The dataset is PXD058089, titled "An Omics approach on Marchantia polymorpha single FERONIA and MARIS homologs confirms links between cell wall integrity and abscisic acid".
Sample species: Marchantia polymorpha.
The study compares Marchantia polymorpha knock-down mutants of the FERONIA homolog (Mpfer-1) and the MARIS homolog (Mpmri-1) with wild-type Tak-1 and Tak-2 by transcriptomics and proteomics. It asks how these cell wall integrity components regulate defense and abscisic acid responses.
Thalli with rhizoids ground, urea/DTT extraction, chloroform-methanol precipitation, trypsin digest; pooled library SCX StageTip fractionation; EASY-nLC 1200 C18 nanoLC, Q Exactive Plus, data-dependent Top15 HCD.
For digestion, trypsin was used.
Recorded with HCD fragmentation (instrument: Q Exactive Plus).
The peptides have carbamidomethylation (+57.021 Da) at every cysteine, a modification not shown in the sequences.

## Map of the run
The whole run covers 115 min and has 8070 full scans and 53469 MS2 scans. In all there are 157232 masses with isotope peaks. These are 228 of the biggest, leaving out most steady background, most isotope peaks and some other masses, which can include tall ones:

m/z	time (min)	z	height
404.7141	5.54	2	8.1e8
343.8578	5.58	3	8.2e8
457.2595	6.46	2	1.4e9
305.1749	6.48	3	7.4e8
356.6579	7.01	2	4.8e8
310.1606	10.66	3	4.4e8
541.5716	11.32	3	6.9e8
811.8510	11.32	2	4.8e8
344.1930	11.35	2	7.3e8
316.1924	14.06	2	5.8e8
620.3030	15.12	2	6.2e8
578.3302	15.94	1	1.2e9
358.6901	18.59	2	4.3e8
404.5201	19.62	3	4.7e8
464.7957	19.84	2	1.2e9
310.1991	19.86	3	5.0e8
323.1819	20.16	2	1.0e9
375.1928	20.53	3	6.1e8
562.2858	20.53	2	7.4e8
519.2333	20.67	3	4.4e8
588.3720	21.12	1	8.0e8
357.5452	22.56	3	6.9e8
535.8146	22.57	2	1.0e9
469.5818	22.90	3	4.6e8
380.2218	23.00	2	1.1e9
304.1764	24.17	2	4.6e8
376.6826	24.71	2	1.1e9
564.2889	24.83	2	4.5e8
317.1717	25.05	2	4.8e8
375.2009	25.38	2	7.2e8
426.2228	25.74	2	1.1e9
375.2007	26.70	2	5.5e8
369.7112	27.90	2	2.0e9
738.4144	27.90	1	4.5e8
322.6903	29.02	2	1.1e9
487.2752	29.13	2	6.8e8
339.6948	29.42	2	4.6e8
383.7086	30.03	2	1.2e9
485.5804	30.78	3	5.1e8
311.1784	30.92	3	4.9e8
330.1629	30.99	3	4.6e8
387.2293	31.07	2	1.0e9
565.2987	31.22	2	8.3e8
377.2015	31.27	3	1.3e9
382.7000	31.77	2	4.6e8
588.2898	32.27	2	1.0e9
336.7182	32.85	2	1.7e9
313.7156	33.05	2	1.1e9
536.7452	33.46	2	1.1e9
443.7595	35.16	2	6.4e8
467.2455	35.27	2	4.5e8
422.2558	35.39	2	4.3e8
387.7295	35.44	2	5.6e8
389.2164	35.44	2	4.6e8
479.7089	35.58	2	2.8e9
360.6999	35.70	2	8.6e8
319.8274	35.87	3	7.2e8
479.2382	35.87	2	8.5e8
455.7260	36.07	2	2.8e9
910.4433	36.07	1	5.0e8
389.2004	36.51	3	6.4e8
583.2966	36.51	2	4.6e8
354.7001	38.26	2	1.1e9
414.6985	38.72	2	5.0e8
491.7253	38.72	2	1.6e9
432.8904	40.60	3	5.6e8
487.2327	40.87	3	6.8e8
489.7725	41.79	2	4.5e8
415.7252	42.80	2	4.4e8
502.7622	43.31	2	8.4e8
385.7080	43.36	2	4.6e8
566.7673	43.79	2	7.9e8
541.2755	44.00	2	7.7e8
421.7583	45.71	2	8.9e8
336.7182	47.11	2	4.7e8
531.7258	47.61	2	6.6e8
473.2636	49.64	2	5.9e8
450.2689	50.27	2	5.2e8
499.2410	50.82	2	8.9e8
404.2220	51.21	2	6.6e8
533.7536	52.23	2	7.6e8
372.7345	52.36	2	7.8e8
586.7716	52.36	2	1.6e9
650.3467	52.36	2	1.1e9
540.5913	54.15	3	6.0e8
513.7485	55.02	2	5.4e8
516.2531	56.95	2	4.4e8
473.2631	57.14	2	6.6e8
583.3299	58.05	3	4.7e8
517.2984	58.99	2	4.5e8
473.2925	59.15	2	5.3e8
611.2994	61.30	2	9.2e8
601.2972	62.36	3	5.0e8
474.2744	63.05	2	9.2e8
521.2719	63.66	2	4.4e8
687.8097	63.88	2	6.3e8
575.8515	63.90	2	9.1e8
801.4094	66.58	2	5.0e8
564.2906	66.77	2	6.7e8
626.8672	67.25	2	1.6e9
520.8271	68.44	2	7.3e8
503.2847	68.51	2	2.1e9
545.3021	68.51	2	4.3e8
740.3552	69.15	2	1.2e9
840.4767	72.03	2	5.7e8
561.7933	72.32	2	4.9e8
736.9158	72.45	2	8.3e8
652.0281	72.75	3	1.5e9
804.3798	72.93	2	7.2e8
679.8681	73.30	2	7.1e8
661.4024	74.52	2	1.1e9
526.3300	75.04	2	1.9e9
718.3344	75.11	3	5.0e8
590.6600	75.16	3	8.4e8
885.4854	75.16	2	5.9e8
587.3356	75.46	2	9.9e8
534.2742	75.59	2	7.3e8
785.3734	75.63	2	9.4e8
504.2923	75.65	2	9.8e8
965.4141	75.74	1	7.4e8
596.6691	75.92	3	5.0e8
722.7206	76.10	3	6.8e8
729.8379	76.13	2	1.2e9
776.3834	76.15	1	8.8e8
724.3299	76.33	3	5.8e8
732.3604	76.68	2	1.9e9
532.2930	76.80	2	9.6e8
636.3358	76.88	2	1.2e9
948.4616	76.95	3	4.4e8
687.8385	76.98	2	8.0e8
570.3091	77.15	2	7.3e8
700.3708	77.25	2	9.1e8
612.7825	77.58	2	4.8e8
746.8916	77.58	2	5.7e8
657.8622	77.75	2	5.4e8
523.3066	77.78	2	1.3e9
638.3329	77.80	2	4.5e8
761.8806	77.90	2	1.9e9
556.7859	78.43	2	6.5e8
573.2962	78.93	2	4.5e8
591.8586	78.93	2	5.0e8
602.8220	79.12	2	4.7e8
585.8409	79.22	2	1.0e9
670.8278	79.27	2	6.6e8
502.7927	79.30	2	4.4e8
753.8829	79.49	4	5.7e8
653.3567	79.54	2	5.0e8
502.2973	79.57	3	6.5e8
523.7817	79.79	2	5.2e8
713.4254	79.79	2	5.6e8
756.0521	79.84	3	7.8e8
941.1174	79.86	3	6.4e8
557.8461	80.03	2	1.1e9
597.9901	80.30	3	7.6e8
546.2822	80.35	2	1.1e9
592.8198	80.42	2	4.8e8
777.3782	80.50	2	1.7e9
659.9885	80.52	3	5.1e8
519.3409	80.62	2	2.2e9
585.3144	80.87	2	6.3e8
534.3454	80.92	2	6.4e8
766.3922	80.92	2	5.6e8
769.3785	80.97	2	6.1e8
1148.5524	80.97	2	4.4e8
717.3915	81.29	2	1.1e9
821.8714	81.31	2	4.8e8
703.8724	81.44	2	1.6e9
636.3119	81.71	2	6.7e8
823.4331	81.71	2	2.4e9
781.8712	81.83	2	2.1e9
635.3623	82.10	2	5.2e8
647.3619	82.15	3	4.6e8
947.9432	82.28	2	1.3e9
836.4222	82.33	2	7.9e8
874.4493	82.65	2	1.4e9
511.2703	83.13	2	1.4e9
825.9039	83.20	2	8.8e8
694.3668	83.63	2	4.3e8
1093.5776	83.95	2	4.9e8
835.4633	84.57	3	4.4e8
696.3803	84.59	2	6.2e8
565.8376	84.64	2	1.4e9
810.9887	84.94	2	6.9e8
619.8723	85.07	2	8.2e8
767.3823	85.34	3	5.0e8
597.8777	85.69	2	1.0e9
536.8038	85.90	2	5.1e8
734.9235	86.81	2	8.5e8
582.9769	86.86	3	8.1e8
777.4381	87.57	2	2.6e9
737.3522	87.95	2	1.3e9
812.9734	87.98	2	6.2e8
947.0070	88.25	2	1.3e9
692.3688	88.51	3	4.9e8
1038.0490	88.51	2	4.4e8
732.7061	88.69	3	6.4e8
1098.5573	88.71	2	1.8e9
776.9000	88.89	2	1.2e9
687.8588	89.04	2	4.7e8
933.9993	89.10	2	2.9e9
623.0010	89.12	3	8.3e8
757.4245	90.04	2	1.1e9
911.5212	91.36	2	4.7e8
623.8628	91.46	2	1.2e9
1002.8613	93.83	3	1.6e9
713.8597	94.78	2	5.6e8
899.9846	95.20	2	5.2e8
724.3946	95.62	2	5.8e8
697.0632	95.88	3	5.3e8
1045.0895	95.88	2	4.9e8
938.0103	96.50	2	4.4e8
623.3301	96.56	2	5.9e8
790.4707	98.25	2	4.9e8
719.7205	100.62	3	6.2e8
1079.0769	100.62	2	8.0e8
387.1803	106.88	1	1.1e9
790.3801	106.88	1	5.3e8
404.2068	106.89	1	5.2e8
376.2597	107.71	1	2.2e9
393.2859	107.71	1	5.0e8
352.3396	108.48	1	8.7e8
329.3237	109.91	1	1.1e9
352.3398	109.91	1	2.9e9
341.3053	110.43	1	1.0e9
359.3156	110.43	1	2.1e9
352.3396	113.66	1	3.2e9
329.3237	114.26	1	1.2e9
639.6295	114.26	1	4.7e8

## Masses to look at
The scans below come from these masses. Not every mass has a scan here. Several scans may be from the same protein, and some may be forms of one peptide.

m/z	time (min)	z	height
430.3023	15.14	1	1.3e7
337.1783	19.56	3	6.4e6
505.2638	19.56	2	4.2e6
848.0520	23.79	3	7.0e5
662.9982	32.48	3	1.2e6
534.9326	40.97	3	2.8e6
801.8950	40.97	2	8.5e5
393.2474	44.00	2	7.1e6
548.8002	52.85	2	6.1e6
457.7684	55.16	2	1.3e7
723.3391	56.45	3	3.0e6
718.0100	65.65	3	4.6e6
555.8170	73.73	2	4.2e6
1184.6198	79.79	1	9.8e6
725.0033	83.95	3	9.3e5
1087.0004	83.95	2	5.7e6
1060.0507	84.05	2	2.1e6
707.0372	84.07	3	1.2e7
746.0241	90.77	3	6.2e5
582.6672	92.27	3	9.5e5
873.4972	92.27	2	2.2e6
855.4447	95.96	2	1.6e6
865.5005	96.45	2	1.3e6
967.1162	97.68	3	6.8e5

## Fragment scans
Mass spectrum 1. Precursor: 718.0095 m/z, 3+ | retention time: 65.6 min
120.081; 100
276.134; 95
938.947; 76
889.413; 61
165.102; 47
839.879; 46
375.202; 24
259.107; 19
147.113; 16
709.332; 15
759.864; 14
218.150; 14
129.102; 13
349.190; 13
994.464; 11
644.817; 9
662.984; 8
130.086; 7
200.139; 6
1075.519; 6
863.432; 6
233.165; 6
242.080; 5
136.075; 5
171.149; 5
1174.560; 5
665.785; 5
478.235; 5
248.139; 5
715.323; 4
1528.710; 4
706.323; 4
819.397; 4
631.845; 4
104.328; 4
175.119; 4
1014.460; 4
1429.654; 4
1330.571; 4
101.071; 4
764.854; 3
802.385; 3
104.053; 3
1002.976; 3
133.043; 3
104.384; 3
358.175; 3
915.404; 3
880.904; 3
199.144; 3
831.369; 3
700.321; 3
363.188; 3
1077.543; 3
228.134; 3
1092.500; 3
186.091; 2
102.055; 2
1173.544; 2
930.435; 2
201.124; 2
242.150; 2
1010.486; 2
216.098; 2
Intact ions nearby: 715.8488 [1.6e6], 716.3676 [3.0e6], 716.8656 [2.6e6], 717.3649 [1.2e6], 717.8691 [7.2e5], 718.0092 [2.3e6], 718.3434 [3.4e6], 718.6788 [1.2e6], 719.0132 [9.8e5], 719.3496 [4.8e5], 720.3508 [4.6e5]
Likeliest peptide: FQVVCTEGRPDNTGLEMAK (confidence 99%)
Fragment annotation: {"120.081": "imm(F)", "276.134": "b2", "938.947": "y17 2+", "889.413": "y16 2+", "839.879": "y15 2+", "375.202": "b3", "259.107": "b2-NH3", "147.113": "y1", "759.864": "y14 2+", "218.150": "y2", "129.102": "y1-H2O", "349.190": "y3", "644.817": "y12 2+", "130.086": "y1-NH3", "200.139": "y2-H2O", "863.432": "y8", "171.149": "int VV-CO", "1174.560": "b10", "478.235": "y4", "248.139": "a2", "101.071": "imm(Q)", "104.053": "imm(M)", "1002.976": "y18 2+", "133.043": "imm(C(cam))", "358.175": "b3-NH3", "880.904": "y16-NH3 2+", "199.144": "int VV", "831.369": "y15-NH3 2+", "228.134": "int QV", "102.055": "imm(E)", "930.435": "y17-NH3 2+", "201.124": "y2-NH3", "216.098": "int NT"}

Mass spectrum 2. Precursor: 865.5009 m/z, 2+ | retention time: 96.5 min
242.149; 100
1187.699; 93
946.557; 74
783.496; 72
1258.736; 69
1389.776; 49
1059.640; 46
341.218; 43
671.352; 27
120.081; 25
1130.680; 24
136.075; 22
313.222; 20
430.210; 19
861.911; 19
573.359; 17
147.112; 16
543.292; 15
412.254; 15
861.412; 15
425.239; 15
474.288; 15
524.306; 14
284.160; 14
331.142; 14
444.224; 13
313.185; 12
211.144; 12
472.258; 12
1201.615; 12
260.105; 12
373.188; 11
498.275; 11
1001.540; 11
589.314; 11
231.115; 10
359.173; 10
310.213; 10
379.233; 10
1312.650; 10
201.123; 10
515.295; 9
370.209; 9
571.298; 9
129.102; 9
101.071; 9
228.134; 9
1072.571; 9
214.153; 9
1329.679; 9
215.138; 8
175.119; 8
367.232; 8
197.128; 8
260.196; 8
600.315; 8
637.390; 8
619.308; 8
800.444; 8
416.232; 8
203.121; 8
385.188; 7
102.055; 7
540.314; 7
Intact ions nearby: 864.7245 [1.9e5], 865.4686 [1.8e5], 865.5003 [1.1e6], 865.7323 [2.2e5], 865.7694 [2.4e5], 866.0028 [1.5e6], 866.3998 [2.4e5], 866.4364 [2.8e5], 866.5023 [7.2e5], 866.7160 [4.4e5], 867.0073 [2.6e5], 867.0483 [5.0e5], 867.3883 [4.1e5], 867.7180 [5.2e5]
Likeliest peptide: GAIVMAGAIYPIVDVLK (confidence 99%)
Fragment annotation: {"242.149": "b3", "1187.699": "y11", "946.557": "y8", "783.496": "y7", "1258.736": "y12", "1389.776": "y13", "1059.640": "y9", "341.218": "b4", "671.352": "b8", "1130.680": "y10", "136.075": "imm(Y)", "313.222": "a4", "573.359": "y5", "147.112": "y1", "543.292": "b6", "425.239": "int PIVD", "474.288": "y4", "524.306": "int PIVDV", "331.142": "int MAGA", "313.185": "int AGAI", "211.144": "int PI", "472.258": "b5", "260.105": "int MAG", "231.115": "int VM", "359.173": "int VMAG", "310.213": "int PIV", "515.295": "a6", "129.102": "y1-H2O", "101.071": "a2", "214.153": "a3", "260.196": "y2", "600.315": "b7", "637.390": "int PIVDVL", "203.121": "int VM-CO"}

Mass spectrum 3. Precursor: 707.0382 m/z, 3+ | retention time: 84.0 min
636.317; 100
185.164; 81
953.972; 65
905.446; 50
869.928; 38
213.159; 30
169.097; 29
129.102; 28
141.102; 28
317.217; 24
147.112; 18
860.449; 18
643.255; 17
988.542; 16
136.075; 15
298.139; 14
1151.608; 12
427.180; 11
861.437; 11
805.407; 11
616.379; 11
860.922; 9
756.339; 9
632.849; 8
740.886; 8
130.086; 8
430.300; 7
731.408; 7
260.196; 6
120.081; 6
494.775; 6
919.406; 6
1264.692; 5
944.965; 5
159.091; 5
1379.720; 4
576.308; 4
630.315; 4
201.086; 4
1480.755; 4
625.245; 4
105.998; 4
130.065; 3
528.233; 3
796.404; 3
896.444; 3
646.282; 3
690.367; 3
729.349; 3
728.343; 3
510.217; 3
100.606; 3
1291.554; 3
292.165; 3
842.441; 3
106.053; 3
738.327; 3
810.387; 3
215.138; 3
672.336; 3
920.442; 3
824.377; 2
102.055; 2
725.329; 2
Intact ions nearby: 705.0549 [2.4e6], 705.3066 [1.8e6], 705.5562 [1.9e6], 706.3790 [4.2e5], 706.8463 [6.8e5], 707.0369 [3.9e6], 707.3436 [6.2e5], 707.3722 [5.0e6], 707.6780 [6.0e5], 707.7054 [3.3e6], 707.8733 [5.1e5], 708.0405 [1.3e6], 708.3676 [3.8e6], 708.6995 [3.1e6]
Likeliest peptide: VLPAEETDLYKEDWIGLK (confidence 99%)
Fragment annotation: {"636.317": "y16 3+", "185.164": "a2", "953.972": "y16 2+", "905.446": "y15 2+", "869.928": "y14 2+", "213.159": "b2", "169.097": "int PA", "129.102": "y1-H2O", "141.102": "int PA-CO", "317.217": "y3", "147.112": "y1", "860.449": "y7", "643.255": "int PAEETD", "988.542": "y8", "136.075": "imm(Y)", "298.139": "int PAE", "1151.608": "y9", "427.180": "int PAEE", "805.407": "y13 2+", "616.379": "y5", "860.922": "y14-H2O 2+", "632.849": "y10 2+", "740.886": "y12 2+", "130.086": "y1-NH3", "430.300": "y4", "731.408": "y6", "260.196": "y2", "494.775": "y8 2+", "1264.692": "y10", "944.965": "y16-H2O 2+", "159.091": "imm(W)", "1379.720": "y11", "576.308": "y9 2+", "201.086": "int AE", "1480.755": "y12", "528.233": "int PAEET", "796.404": "y13-H2O 2+", "896.444": "y15-H2O 2+", "690.367": "y11 2+", "292.165": "int YK", "842.441": "y7-H2O", "102.055": "imm(E)"}

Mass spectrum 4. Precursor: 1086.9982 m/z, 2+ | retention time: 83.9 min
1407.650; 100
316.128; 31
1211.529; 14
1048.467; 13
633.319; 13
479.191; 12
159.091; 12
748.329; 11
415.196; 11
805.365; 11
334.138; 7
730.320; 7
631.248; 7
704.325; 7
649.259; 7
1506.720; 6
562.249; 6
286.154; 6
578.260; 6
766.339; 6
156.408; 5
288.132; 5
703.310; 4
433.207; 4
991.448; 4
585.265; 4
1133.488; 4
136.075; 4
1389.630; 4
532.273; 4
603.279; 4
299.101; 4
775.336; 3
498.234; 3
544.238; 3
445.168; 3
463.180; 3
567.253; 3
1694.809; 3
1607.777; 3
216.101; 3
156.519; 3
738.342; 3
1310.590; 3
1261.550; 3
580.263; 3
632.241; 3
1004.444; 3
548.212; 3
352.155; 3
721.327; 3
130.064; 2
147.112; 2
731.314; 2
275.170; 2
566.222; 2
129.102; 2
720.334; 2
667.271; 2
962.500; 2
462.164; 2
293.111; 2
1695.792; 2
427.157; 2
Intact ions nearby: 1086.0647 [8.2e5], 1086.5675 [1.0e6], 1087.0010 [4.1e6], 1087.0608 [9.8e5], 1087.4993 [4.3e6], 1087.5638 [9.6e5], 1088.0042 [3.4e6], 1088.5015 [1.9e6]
Likeliest peptide: WEYSTVPVYGWGDTGAEQK (confidence 99%)
Fragment annotation: {"1407.650": "y13", "316.128": "b2", "1211.529": "y11", "1048.467": "y10", "633.319": "y6", "479.191": "b3", "159.091": "imm(W)", "748.329": "b6-H2O", "805.365": "y8", "704.325": "y13 2+", "649.259": "b5-H2O", "1506.720": "y14", "766.339": "b6", "288.132": "a2", "991.448": "y9", "136.075": "imm(Y)", "1389.630": "y13-H2O", "532.273": "y5", "1694.809": "y16", "1607.777": "y15", "738.342": "a6", "1310.590": "y12", "548.212": "b4-H2O", "147.112": "y1", "731.314": "y7-NH3", "275.170": "y2", "566.222": "b4", "129.102": "y1-H2O", "667.271": "b5", "293.111": "int EY"}

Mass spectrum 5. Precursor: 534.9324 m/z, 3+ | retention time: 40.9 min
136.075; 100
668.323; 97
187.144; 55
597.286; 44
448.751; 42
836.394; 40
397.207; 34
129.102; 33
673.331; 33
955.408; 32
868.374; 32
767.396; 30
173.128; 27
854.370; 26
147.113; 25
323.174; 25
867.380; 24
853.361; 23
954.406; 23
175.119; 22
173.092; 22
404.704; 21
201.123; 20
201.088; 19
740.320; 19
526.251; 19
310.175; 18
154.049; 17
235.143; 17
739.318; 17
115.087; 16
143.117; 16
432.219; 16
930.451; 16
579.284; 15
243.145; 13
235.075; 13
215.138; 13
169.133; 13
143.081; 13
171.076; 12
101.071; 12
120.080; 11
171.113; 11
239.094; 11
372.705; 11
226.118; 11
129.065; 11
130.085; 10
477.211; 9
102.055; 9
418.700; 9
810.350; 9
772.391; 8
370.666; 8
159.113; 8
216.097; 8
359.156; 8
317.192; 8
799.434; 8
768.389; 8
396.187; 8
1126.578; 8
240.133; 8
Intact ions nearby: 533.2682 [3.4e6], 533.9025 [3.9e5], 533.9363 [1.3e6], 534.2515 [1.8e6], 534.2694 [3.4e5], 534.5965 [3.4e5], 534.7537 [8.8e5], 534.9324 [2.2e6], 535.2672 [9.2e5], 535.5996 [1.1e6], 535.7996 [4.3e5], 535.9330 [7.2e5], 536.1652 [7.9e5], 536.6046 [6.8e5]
Likeliest peptide: SM[Oxidation]NKPVYVAAESYK (confidence 99%)
Fragment annotation: {"136.075": "imm(Y)", "668.323": "y6", "597.286": "y5", "836.394": "b7", "397.207": "y3", "129.102": "y1-H2O", "673.331": "b6", "767.396": "y7", "147.113": "y1", "526.251": "y4", "310.175": "y2", "930.451": "y8", "235.075": "b2", "171.076": "b2-CH4SO", "130.085": "y1-NH3", "477.211": "b4", "102.055": "imm(E)", "418.700": "b7 2+", "772.391": "b7-CH4SO", "359.156": "int AAES", "1126.578": "y10"}

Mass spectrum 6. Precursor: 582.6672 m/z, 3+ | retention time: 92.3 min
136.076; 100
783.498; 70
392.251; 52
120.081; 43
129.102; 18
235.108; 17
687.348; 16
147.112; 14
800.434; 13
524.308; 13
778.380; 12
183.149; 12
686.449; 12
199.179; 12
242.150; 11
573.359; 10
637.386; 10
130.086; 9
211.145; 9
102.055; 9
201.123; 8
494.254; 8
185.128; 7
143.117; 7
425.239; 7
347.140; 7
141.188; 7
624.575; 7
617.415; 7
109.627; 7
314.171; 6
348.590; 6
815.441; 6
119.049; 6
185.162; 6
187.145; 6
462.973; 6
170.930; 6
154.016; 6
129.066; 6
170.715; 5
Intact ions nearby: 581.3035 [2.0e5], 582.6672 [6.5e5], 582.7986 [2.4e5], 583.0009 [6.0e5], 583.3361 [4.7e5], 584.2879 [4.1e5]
Against scan 2, this peptide measures about 15.99 Da heavier. Recurring here: that scan's b3, y1, y5 and y7. Moved by the same mass: that scan's b8 to 687.348.
Likeliest peptide: GAIVM[Oxidation]AGAIYPIVDVLK (confidence 99%)
Fragment annotation: {"136.076": "imm(Y)", "783.498": "y7", "392.251": "y7 2+", "129.102": "y1-H2O", "687.348": "b8", "147.112": "y1", "800.434": "b9", "524.308": "int PIVDV", "183.149": "int PI-CO", "686.449": "y6", "242.150": "b3", "573.359": "y5", "130.086": "y1-NH3", "211.145": "int PI", "185.128": "int AI", "425.239": "int PIVD", "347.140": "int M[Oxidation]AGA", "314.171": "int VDV", "129.066": "b2"}

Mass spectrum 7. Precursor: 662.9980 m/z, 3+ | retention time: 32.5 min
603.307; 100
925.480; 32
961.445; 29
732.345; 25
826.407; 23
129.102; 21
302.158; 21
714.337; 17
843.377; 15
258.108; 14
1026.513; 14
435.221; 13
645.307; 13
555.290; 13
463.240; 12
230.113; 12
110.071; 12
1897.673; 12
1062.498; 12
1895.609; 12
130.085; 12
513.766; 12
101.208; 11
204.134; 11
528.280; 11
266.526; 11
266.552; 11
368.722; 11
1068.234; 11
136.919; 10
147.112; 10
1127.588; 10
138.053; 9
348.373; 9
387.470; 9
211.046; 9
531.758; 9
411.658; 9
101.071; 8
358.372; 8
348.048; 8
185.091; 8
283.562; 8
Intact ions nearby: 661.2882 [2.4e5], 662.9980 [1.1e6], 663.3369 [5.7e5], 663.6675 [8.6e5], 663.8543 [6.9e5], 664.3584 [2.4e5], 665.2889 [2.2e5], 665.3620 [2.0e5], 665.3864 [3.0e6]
Likeliest peptide: GNSLRPSNVTTQEPASGSGK (confidence 99%)
Fragment annotation: {"603.307": "y7", "925.480": "b9", "961.445": "y10", "732.345": "y8", "826.407": "b8", "129.102": "y1-H2O", "302.158": "y7 2+", "714.337": "y8-H2O", "843.377": "y9-NH3", "258.108": "int QE", "1026.513": "b10", "435.221": "y5", "555.290": "b11-H2O 2+", "463.240": "b9 2+", "230.113": "int TQ", "1062.498": "y11", "130.085": "y1-NH3", "513.766": "b10 2+", "204.134": "y2", "528.280": "b5", "147.112": "y1", "1127.588": "b11", "531.758": "y11 2+", "101.071": "imm(Q)", "185.091": "int PS"}

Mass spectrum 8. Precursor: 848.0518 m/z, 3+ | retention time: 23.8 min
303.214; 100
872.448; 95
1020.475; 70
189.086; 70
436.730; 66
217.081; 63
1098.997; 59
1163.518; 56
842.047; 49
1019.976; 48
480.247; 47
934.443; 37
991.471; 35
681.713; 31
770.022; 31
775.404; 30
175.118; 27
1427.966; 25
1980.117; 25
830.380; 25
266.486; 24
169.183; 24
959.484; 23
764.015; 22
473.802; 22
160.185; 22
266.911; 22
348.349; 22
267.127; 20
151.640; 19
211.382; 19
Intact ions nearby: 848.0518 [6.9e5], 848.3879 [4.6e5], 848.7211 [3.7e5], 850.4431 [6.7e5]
Likeliest peptide: unknown

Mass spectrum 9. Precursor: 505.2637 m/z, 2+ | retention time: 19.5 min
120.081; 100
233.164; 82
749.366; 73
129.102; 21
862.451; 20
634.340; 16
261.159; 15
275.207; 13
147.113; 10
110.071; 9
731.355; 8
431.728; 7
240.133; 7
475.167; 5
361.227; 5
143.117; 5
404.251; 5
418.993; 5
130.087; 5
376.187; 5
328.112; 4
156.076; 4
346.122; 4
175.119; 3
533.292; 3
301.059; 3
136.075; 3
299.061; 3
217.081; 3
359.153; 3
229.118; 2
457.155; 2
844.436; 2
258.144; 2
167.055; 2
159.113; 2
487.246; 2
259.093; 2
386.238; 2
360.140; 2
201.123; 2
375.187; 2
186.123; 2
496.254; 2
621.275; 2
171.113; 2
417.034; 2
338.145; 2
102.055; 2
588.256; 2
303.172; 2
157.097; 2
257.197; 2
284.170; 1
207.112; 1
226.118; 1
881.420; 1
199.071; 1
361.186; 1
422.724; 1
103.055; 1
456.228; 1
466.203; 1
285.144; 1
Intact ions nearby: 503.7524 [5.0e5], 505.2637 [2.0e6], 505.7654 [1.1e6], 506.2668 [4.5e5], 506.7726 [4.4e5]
Likeliest peptide: FLDTEEKK (confidence 99%)
Fragment annotation: {"120.081": "imm(F)", "233.164": "a2", "749.366": "y6", "129.102": "y1-H2O", "862.451": "y7", "634.340": "y5", "261.159": "b2", "275.207": "y2", "147.113": "y1", "731.355": "y6-H2O", "431.728": "y7 2+", "475.167": "int DTEE", "404.251": "y3", "130.087": "y1-NH3", "376.187": "b3", "328.112": "int DTE-H2O", "346.122": "int DTE", "533.292": "y4", "217.081": "int DT", "229.118": "int LD", "844.436": "y7-H2O", "258.144": "y4-H2O 2+", "259.093": "int EE", "386.238": "y3-H2O", "360.140": "int TEE", "201.123": "int LD-CO", "375.187": "y6 2+", "496.254": "precursor-H2O 2+", "102.055": "imm(E)", "257.197": "y2-H2O", "199.071": "int DT-H2O", "422.724": "y7-H2O 2+"}

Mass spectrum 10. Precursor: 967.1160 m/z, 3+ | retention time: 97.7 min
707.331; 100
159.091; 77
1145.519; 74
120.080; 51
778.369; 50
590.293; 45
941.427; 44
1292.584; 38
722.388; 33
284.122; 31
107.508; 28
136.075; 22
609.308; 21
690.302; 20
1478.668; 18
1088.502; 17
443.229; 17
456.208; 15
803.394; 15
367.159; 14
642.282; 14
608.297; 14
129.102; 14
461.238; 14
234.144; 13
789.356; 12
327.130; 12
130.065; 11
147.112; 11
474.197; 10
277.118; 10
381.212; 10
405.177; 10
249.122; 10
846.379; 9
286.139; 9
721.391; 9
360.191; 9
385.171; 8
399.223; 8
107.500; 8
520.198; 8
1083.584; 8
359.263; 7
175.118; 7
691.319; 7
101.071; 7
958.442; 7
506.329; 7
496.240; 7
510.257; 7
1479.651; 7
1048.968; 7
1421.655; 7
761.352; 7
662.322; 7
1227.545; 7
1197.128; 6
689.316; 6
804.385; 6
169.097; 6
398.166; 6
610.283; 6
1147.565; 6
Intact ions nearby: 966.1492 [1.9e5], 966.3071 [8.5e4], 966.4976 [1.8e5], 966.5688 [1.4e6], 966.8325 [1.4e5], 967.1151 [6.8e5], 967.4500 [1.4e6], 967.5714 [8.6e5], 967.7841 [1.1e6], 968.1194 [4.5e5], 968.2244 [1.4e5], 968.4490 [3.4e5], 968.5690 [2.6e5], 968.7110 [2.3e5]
Likeliest peptide: FEQDAVLYPADTAWFGFYAPNDFSK (confidence 99%)
Fragment annotation: {"707.331": "y6", "159.091": "imm(W)", "1145.519": "y10", "120.080": "imm(F)", "778.369": "y7", "941.427": "y8", "1292.584": "y11", "284.122": "int PAD", "136.075": "imm(Y)", "690.302": "b6", "1478.668": "y12", "1088.502": "y9", "456.208": "int PADTA", "803.394": "b7", "642.282": "int PADTAW", "129.102": "y1-H2O", "234.144": "y2", "327.130": "int PND", "147.112": "y1", "474.197": "int DTAW", "277.118": "b2", "381.212": "y3", "405.177": "b3", "249.122": "a2", "286.139": "int DAV", "385.171": "int PADT", "399.223": "int DAVL", "520.198": "b4", "101.071": "imm(Q)", "958.442": "y17-H2O 2+", "496.240": "y4", "1048.968": "y18 2+", "1421.655": "b13", "761.352": "y7-NH3", "689.316": "y6-H2O", "169.097": "int PA", "398.166": "int APND", "610.283": "y5"}

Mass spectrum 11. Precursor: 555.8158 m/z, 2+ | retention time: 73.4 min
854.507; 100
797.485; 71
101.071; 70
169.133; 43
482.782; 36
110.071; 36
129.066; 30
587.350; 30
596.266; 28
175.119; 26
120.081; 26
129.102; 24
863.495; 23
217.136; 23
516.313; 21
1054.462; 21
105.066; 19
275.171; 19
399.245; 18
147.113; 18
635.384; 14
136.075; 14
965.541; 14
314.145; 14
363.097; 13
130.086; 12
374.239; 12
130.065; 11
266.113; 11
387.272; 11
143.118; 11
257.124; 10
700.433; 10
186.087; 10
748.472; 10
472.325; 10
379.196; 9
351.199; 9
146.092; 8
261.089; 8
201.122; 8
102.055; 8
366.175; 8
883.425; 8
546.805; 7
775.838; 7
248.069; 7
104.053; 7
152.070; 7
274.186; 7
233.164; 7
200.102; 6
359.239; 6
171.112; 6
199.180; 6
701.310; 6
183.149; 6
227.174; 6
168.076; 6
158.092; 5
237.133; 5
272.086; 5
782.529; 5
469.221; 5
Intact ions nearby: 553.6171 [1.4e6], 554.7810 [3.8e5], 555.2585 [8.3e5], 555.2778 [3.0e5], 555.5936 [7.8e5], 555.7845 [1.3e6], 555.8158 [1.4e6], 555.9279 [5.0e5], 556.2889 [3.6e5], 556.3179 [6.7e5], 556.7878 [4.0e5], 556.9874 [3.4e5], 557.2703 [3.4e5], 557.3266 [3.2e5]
Likeliest peptide: GAQGPLAELVR (confidence 99%)
Fragment annotation: {"854.507": "y8", "797.485": "y7", "101.071": "a2", "482.782": "y9-H2O 2+", "129.066": "b2", "587.350": "y5", "175.119": "y1", "516.313": "y4", "399.245": "y7 2+", "965.541": "y9-NH3", "314.145": "b4", "387.272": "y3", "257.124": "b3", "700.433": "y6", "186.087": "int QG", "102.055": "imm(E)", "546.805": "precursor-H2O 2+", "274.186": "y2", "200.102": "int AQ", "158.092": "y1-NH3"}

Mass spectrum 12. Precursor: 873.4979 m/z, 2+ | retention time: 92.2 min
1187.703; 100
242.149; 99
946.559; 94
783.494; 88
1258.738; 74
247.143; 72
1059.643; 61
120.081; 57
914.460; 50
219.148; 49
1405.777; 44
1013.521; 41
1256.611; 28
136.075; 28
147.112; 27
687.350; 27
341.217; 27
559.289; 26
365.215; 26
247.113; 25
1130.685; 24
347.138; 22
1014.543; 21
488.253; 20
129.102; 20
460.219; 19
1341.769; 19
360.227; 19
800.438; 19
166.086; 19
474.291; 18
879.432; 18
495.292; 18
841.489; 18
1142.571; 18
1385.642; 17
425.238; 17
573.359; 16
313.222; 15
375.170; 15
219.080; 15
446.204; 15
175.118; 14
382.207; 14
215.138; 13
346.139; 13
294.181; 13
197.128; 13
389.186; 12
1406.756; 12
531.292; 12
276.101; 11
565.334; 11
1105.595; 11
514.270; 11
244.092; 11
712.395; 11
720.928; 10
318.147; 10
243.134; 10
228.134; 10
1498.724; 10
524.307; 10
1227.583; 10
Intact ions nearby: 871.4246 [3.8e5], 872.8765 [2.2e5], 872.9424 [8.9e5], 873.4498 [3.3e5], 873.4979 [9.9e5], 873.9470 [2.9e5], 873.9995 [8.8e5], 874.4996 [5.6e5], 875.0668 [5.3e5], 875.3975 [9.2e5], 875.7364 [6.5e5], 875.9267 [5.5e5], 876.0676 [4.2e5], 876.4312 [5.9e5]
The same neutral mass as scan 6, at another charge and at about the same time. Recurring here: that scan's b3, b8, b9, y1, y5 and y7.
Likeliest peptide: GAIVM[Oxidation]AGAIYPIVDVLK (confidence 99%)
Fragment annotation: {"1187.703": "y11", "242.149": "b3", "946.559": "y8", "783.494": "y7", "1258.738": "y12", "1059.643": "y9", "1405.777": "y13", "136.075": "imm(Y)", "147.112": "y1", "687.350": "b8", "341.217": "b4", "559.289": "b6", "247.113": "int VM[Oxidation]", "1130.685": "y10", "347.138": "int M[Oxidation]AGA", "488.253": "b5", "129.102": "y1-H2O", "1341.769": "y13-CH4SO", "800.438": "b9", "474.291": "y4", "495.292": "b6-CH4SO", "425.238": "int PIVD", "573.359": "y5", "313.222": "a4", "375.170": "int VM[Oxidation]AG", "219.080": "int M[Oxidation]A", "531.292": "a6", "276.101": "int M[Oxidation]AG", "318.147": "int VM[Oxidation]A", "524.307": "int PIVDV"}

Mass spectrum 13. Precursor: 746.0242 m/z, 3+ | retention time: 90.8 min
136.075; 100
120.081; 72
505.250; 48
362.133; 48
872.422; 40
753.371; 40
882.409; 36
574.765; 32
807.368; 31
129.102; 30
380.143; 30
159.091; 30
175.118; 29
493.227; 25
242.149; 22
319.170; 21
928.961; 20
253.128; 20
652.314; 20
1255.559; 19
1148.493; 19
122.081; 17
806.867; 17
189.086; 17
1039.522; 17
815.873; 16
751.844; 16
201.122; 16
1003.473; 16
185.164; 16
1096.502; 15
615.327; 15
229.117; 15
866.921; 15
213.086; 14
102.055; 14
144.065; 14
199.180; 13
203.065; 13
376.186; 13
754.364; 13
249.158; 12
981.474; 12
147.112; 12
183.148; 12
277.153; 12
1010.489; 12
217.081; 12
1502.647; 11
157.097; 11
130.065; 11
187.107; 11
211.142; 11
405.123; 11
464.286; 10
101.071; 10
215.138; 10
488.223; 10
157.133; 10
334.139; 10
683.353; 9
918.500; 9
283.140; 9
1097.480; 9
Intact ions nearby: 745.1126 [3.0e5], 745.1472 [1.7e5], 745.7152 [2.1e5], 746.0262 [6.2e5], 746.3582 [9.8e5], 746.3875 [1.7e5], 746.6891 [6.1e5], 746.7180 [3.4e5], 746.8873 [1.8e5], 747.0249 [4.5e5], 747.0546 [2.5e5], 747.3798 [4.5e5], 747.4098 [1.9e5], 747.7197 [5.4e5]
Likeliest peptide: DTYLLQYDKDVETFWGSR (confidence 99%)
Fragment annotation: {"136.075": "imm(Y)", "120.081": "imm(F)", "505.250": "y4", "362.133": "b3-H2O", "872.422": "y14 2+", "753.371": "y6", "882.409": "y7", "807.368": "y13-NH3 2+", "380.143": "b3", "159.091": "imm(W)", "175.118": "y1", "493.227": "b4", "242.149": "int LQ", "319.170": "y3", "928.961": "y15 2+", "253.128": "y4 2+", "652.314": "y5", "806.867": "y13-H2O 2+", "189.086": "a2", "815.873": "y13 2+", "751.844": "y12 2+", "201.122": "int VE-CO", "1096.502": "y9", "229.117": "int VE", "102.055": "imm(E)", "249.158": "int YL-CO", "981.474": "y8", "277.153": "int YL", "1010.489": "y16 2+", "217.081": "b2", "101.071": "imm(Q)", "488.223": "y4-NH3"}

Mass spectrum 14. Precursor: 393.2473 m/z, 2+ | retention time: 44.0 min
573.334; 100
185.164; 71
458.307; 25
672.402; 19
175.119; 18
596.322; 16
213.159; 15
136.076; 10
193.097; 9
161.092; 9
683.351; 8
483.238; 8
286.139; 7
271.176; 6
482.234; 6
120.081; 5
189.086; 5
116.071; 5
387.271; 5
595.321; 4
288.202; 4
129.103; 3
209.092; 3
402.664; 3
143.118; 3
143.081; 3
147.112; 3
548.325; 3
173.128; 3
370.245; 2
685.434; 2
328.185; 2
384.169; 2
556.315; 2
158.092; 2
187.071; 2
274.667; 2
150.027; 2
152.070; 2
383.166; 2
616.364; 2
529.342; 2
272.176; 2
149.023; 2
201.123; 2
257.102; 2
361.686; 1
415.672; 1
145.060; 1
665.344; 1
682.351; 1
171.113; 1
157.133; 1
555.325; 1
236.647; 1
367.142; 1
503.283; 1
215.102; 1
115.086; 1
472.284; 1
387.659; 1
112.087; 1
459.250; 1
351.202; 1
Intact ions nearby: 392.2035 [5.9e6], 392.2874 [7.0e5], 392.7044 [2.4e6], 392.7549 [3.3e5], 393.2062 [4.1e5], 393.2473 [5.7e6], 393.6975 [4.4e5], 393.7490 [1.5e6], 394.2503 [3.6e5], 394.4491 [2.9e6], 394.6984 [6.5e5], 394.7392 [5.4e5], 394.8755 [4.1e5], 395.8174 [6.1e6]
Likeliest peptide: LVDAVIR (confidence 99%)
Fragment annotation: {"573.334": "y5", "185.164": "a2", "458.307": "y4", "672.402": "y6", "175.119": "y1", "213.159": "b2", "286.139": "int VDA", "271.176": "y2-NH3", "387.271": "y3", "288.202": "y2", "143.118": "int AV-CO", "370.245": "y3-NH3", "328.185": "b3", "158.092": "y1-NH3", "187.071": "int DA", "171.113": "int AV", "555.325": "y5-H2O", "215.102": "int VD", "112.087": "imm(R-NH3)"}

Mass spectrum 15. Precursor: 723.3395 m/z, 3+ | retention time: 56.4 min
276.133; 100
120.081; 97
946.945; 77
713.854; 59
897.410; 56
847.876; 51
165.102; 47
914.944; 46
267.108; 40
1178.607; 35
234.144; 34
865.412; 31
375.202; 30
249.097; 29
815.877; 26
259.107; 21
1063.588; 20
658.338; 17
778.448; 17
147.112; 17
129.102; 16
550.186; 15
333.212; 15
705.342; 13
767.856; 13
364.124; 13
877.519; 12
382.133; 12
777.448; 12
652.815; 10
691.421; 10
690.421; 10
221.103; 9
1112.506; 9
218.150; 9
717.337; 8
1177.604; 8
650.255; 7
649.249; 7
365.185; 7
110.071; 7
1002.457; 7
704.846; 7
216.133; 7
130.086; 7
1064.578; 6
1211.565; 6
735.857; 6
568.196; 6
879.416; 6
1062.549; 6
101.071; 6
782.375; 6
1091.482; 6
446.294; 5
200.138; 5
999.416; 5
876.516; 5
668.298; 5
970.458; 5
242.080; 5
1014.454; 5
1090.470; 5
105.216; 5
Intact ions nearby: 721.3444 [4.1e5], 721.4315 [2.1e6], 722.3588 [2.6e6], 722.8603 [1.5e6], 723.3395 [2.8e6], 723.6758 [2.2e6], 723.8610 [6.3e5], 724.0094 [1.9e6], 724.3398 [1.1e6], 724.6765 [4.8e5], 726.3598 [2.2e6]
Against scan 1, the neutral mass is about 15.99 Da heavier. The peaks in common include scan 1's b2, b3, y1 and y2. Shifted by that mass, divided by the ion's charge: that scan's y3 to 365.185, y8 to 879.416, y12 2+ to 652.815, y14 2+ to 767.856, y15 2+ to 847.876.
Likeliest peptide: FQVVCTEGRPDNTGLEM[Oxidation]AK (confidence 99%)
Fragment annotation: {"276.133": "b2", "120.081": "imm(F)", "946.945": "y17 2+", "897.410": "y16 2+", "847.876": "y15 2+", "914.944": "y17-CH4SO 2+", "865.412": "y16-CH4SO 2+", "375.202": "b3", "815.877": "y15-CH4SO 2+", "259.107": "b2-NH3", "147.112": "y1", "129.102": "y1-H2O", "767.856": "y14 2+", "652.815": "y12 2+", "218.150": "y2", "717.337": "y13 2+", "365.185": "y3", "1002.457": "b18-H2O 2+", "130.086": "y1-NH3", "735.857": "y14-CH4SO 2+", "879.416": "y8", "101.071": "imm(Q)", "200.138": "y2-H2O"}
Apparently also in the isolation window: EHDGEVSPFLVSK [z=2] - y2 234.144, b2 267.108, y3 333.212, b3 382.133, y4 446.294, b5 568.196, y6 690.421, y7 777.448, y8 876.516, y11 1177.604

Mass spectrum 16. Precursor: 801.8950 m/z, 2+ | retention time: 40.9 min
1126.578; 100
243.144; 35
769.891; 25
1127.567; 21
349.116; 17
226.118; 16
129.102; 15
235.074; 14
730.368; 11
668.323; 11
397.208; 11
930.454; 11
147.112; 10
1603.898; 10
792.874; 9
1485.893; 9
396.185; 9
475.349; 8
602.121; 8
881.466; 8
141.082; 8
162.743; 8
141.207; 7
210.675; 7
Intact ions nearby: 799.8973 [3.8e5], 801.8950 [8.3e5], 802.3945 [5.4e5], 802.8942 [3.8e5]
Same neutral mass as scan 5, at another charge and at about the same time. Recurring here: that scan's b2, y1, y3, y6, y8 and y10.
Likeliest peptide: SM[Oxidation]NKPVYVAAESYK (confidence 99%)
Fragment annotation: {"1126.578": "y10", "243.144": "int NK", "769.891": "precursor-CH4SO 2+", "349.116": "b3", "129.102": "y1-H2O", "235.074": "b2", "668.323": "y6", "397.208": "y3", "930.454": "y8", "147.112": "y1"}

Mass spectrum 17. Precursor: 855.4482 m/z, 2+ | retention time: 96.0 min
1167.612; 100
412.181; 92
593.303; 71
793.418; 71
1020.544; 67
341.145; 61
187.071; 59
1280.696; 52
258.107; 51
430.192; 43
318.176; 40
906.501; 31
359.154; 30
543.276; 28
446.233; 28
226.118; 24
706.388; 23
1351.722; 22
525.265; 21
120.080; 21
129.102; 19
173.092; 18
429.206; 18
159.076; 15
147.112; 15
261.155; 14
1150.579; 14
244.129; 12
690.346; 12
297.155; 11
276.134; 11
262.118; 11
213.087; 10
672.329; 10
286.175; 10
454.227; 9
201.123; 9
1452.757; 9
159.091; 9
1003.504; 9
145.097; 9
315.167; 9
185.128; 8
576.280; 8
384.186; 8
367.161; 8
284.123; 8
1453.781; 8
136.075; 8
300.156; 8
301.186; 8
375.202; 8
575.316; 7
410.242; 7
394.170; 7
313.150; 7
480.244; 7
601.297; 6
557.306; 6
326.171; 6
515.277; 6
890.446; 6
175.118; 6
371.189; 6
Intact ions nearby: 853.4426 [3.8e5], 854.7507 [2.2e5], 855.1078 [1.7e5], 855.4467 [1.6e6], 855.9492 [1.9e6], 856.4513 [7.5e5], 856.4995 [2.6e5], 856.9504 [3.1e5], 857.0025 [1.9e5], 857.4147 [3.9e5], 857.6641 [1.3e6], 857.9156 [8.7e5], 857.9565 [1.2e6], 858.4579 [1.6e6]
Likeliest peptide: DAATALFNLSIFQGNK (confidence 99%)
Fragment annotation: {"1167.612": "y10", "412.181": "b5-H2O", "593.303": "y5", "793.418": "y7", "1020.544": "y9", "341.145": "b4-H2O", "187.071": "b2", "1280.696": "y11", "258.107": "b3", "430.192": "b5", "318.176": "y3", "906.501": "y8", "359.154": "b4", "543.276": "b6", "446.233": "y4", "706.388": "y6", "1351.722": "y12", "525.265": "b6-H2O", "120.080": "imm(F)", "129.102": "y1-H2O", "173.092": "int AT", "429.206": "y4-NH3", "159.076": "a2", "147.112": "y1", "261.155": "y2", "1150.579": "y10-NH3", "244.129": "y2-NH3", "690.346": "b7", "297.155": "int NLS-H2O", "276.134": "int FQ", "262.118": "int FN", "672.329": "b7-H2O", "286.175": "int TAL", "201.123": "int LS", "145.097": "int AT-CO", "315.167": "int NLS", "185.128": "int AL", "576.280": "y5-NH3", "375.202": "int LFN", "515.277": "a6"}

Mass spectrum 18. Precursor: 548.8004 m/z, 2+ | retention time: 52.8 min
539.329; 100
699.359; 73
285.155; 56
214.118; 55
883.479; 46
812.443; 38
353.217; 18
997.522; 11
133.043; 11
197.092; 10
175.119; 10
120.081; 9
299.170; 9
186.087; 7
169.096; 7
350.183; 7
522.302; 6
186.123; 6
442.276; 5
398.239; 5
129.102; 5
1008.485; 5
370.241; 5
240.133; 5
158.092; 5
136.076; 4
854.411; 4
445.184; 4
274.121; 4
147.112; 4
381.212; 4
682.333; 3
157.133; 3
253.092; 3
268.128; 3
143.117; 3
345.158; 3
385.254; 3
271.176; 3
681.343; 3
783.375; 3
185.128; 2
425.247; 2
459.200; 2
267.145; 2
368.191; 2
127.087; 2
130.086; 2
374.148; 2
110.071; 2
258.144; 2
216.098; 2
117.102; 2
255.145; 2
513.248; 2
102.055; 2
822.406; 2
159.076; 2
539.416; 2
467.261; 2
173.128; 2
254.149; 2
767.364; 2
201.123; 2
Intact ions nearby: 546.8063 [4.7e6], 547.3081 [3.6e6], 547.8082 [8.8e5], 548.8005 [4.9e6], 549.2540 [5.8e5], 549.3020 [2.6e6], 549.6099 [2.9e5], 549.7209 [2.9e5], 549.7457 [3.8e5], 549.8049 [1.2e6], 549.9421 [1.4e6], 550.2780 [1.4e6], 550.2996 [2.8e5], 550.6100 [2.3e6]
Likeliest peptide: VNALCPGPLR (confidence 99%)
Fragment annotation: {"539.329": "y5", "699.359": "y6", "285.155": "b3", "214.118": "b2", "883.479": "y8", "812.443": "y7", "997.522": "y9", "133.043": "imm(C(cam))", "197.092": "b2-NH3", "175.119": "y1", "299.170": "int NAL", "186.087": "int NA", "350.183": "y6 2+", "522.302": "y5-NH3", "186.123": "a2", "442.276": "y4", "398.239": "b4", "370.241": "a4", "158.092": "y1-NH3", "274.121": "int LC", "381.212": "b4-NH3", "682.333": "y6-NH3", "157.133": "int AL-CO", "268.128": "b3-NH3", "345.158": "int ALC", "385.254": "y3", "271.176": "y2-NH3", "185.128": "int AL", "425.247": "y4-NH3", "459.200": "int NALC", "267.145": "b3-H2O"}

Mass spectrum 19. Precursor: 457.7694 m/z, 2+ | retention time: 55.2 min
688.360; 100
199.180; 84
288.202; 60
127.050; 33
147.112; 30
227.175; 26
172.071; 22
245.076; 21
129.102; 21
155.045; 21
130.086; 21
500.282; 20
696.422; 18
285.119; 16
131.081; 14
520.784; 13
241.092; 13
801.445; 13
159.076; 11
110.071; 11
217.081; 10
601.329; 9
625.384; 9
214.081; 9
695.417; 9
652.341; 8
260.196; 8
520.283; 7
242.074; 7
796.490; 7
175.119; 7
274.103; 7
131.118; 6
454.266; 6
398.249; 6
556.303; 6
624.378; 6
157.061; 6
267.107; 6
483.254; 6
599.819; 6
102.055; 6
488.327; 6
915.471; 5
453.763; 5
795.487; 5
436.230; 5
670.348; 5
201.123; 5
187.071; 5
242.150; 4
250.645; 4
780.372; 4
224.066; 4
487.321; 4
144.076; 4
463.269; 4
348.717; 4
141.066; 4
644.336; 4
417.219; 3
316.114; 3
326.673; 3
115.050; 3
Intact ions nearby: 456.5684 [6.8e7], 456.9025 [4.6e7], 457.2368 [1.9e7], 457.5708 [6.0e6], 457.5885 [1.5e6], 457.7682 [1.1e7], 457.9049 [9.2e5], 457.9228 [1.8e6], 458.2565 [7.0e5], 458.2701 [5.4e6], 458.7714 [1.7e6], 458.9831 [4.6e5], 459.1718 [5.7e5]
Likeliest peptide: LLSTPDLR (confidence 99%)
Fragment annotation: {"688.360": "y6", "199.180": "a2", "288.202": "y2", "227.175": "b2", "500.282": "y4", "801.445": "y7", "601.329": "y5", "175.119": "y1", "483.254": "y4-NH3", "670.348": "y6-H2O", "201.123": "int LS", "250.645": "y4 2+"}

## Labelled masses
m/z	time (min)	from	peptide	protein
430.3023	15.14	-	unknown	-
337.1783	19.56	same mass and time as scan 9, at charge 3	FLDTEEKK	Uncharacterized protein (A0AAF6AND1)
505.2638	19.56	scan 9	FLDTEEKK	Uncharacterized protein (A0AAF6AND1)
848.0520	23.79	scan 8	unknown	-
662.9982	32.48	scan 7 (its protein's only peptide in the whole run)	GNSLRPSNVTTQEPASGSGK	Uncharacterized protein (A0A176WJ96) (rests on one peptide)
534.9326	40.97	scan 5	SM[Oxidation]NKPVYVAAESYK	Translation initiation factor eIF2B subunit alpha (A0AAF6AV13)
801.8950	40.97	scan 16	SM[Oxidation]NKPVYVAAESYK	Translation initiation factor eIF2B subunit alpha (A0AAF6AV13)
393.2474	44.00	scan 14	LVDAVIR	Palmitoyl-protein thioesterase 1 (A0A176VGU9)
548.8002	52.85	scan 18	VNALCPGPLR	Uncharacterized protein (A0AAF6AND1)
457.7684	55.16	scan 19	LLSTPDLR	RING-type E3 ubiquitin transferase (A0A176VB93)
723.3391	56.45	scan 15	FQVVCTEGRPDNTGLEM[Oxidation]AK	Translation initiation factor eIF2B subunit alpha (A0AAF6AV13)
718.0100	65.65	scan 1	FQVVCTEGRPDNTGLEMAK	Translation initiation factor eIF2B subunit alpha (A0AAF6AV13)
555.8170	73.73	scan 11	GAQGPLAELVR	RING-type E3 ubiquitin transferase (A0A176VB93)
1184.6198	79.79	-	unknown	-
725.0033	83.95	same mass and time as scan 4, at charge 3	WEYSTVPVYGWGDTGAEQK	Tocopherol cyclase (A0A176WFK2)
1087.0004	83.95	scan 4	WEYSTVPVYGWGDTGAEQK	Tocopherol cyclase (A0A176WFK2)
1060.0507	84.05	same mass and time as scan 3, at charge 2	VLPAEETDLYKEDWIGLK	Palmitoyl-protein thioesterase 1 (A0A176VGU9)
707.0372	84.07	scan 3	VLPAEETDLYKEDWIGLK	Palmitoyl-protein thioesterase 1 (A0A176VGU9)
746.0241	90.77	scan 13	DTYLLQYDKDVETFWGSR	Tocopherol cyclase (A0A176WFK2)
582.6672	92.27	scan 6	GAIVM[Oxidation]AGAIYPIVDVLK	RING-type E3 ubiquitin transferase (A0A176VB93)
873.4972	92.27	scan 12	GAIVM[Oxidation]AGAIYPIVDVLK	RING-type E3 ubiquitin transferase (A0A176VB93)
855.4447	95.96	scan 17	DAATALFNLSIFQGNK	RING-type E3 ubiquitin transferase (A0A176VB93)
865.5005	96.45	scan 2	GAIVMAGAIYPIVDVLK	RING-type E3 ubiquitin transferase (A0A176VB93)
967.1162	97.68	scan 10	FEQDAVLYPADTAWFGFYAPNDFSK	Palmitoyl-protein thioesterase 1 (A0A176VGU9)

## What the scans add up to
- Scans 1, 5, 15 and 16: 2 peptides of Translation initiation factor eIF2B subunit alpha (Mp_1g27840, A0AAF6AV13). These scans cover residues 244-262 and 317-330 of its 399 residues.
- Scans 2, 6, 11, 12, 17 and 19: 4 peptides of RING-type E3 ubiquitin transferase (AXG93_3352s1000, A0A176VB93). These scans cover residues 419-426, 446-462, 512-527 and 617-627 of its 656 residues.
- Scans 3, 10 and 14: 3 peptides of Palmitoyl-protein thioesterase 1 (AXG93_3756s1080, A0A176VGU9). These scans cover residues 165-171 and 235-277 of its 324 residues.
- Scans 4 and 13: 2 peptides of Tocopherol cyclase (AXG93_1276s1130, A0A176WFK2). These scans cover residues 140-157 and 220-238 of its 479 residues.
- Scans 9 and 18: 2 peptides of Uncharacterized protein (Mp_1g09720, A0AAF6AND1). These scans cover residues 234-243 and 250-257 of its 309 residues.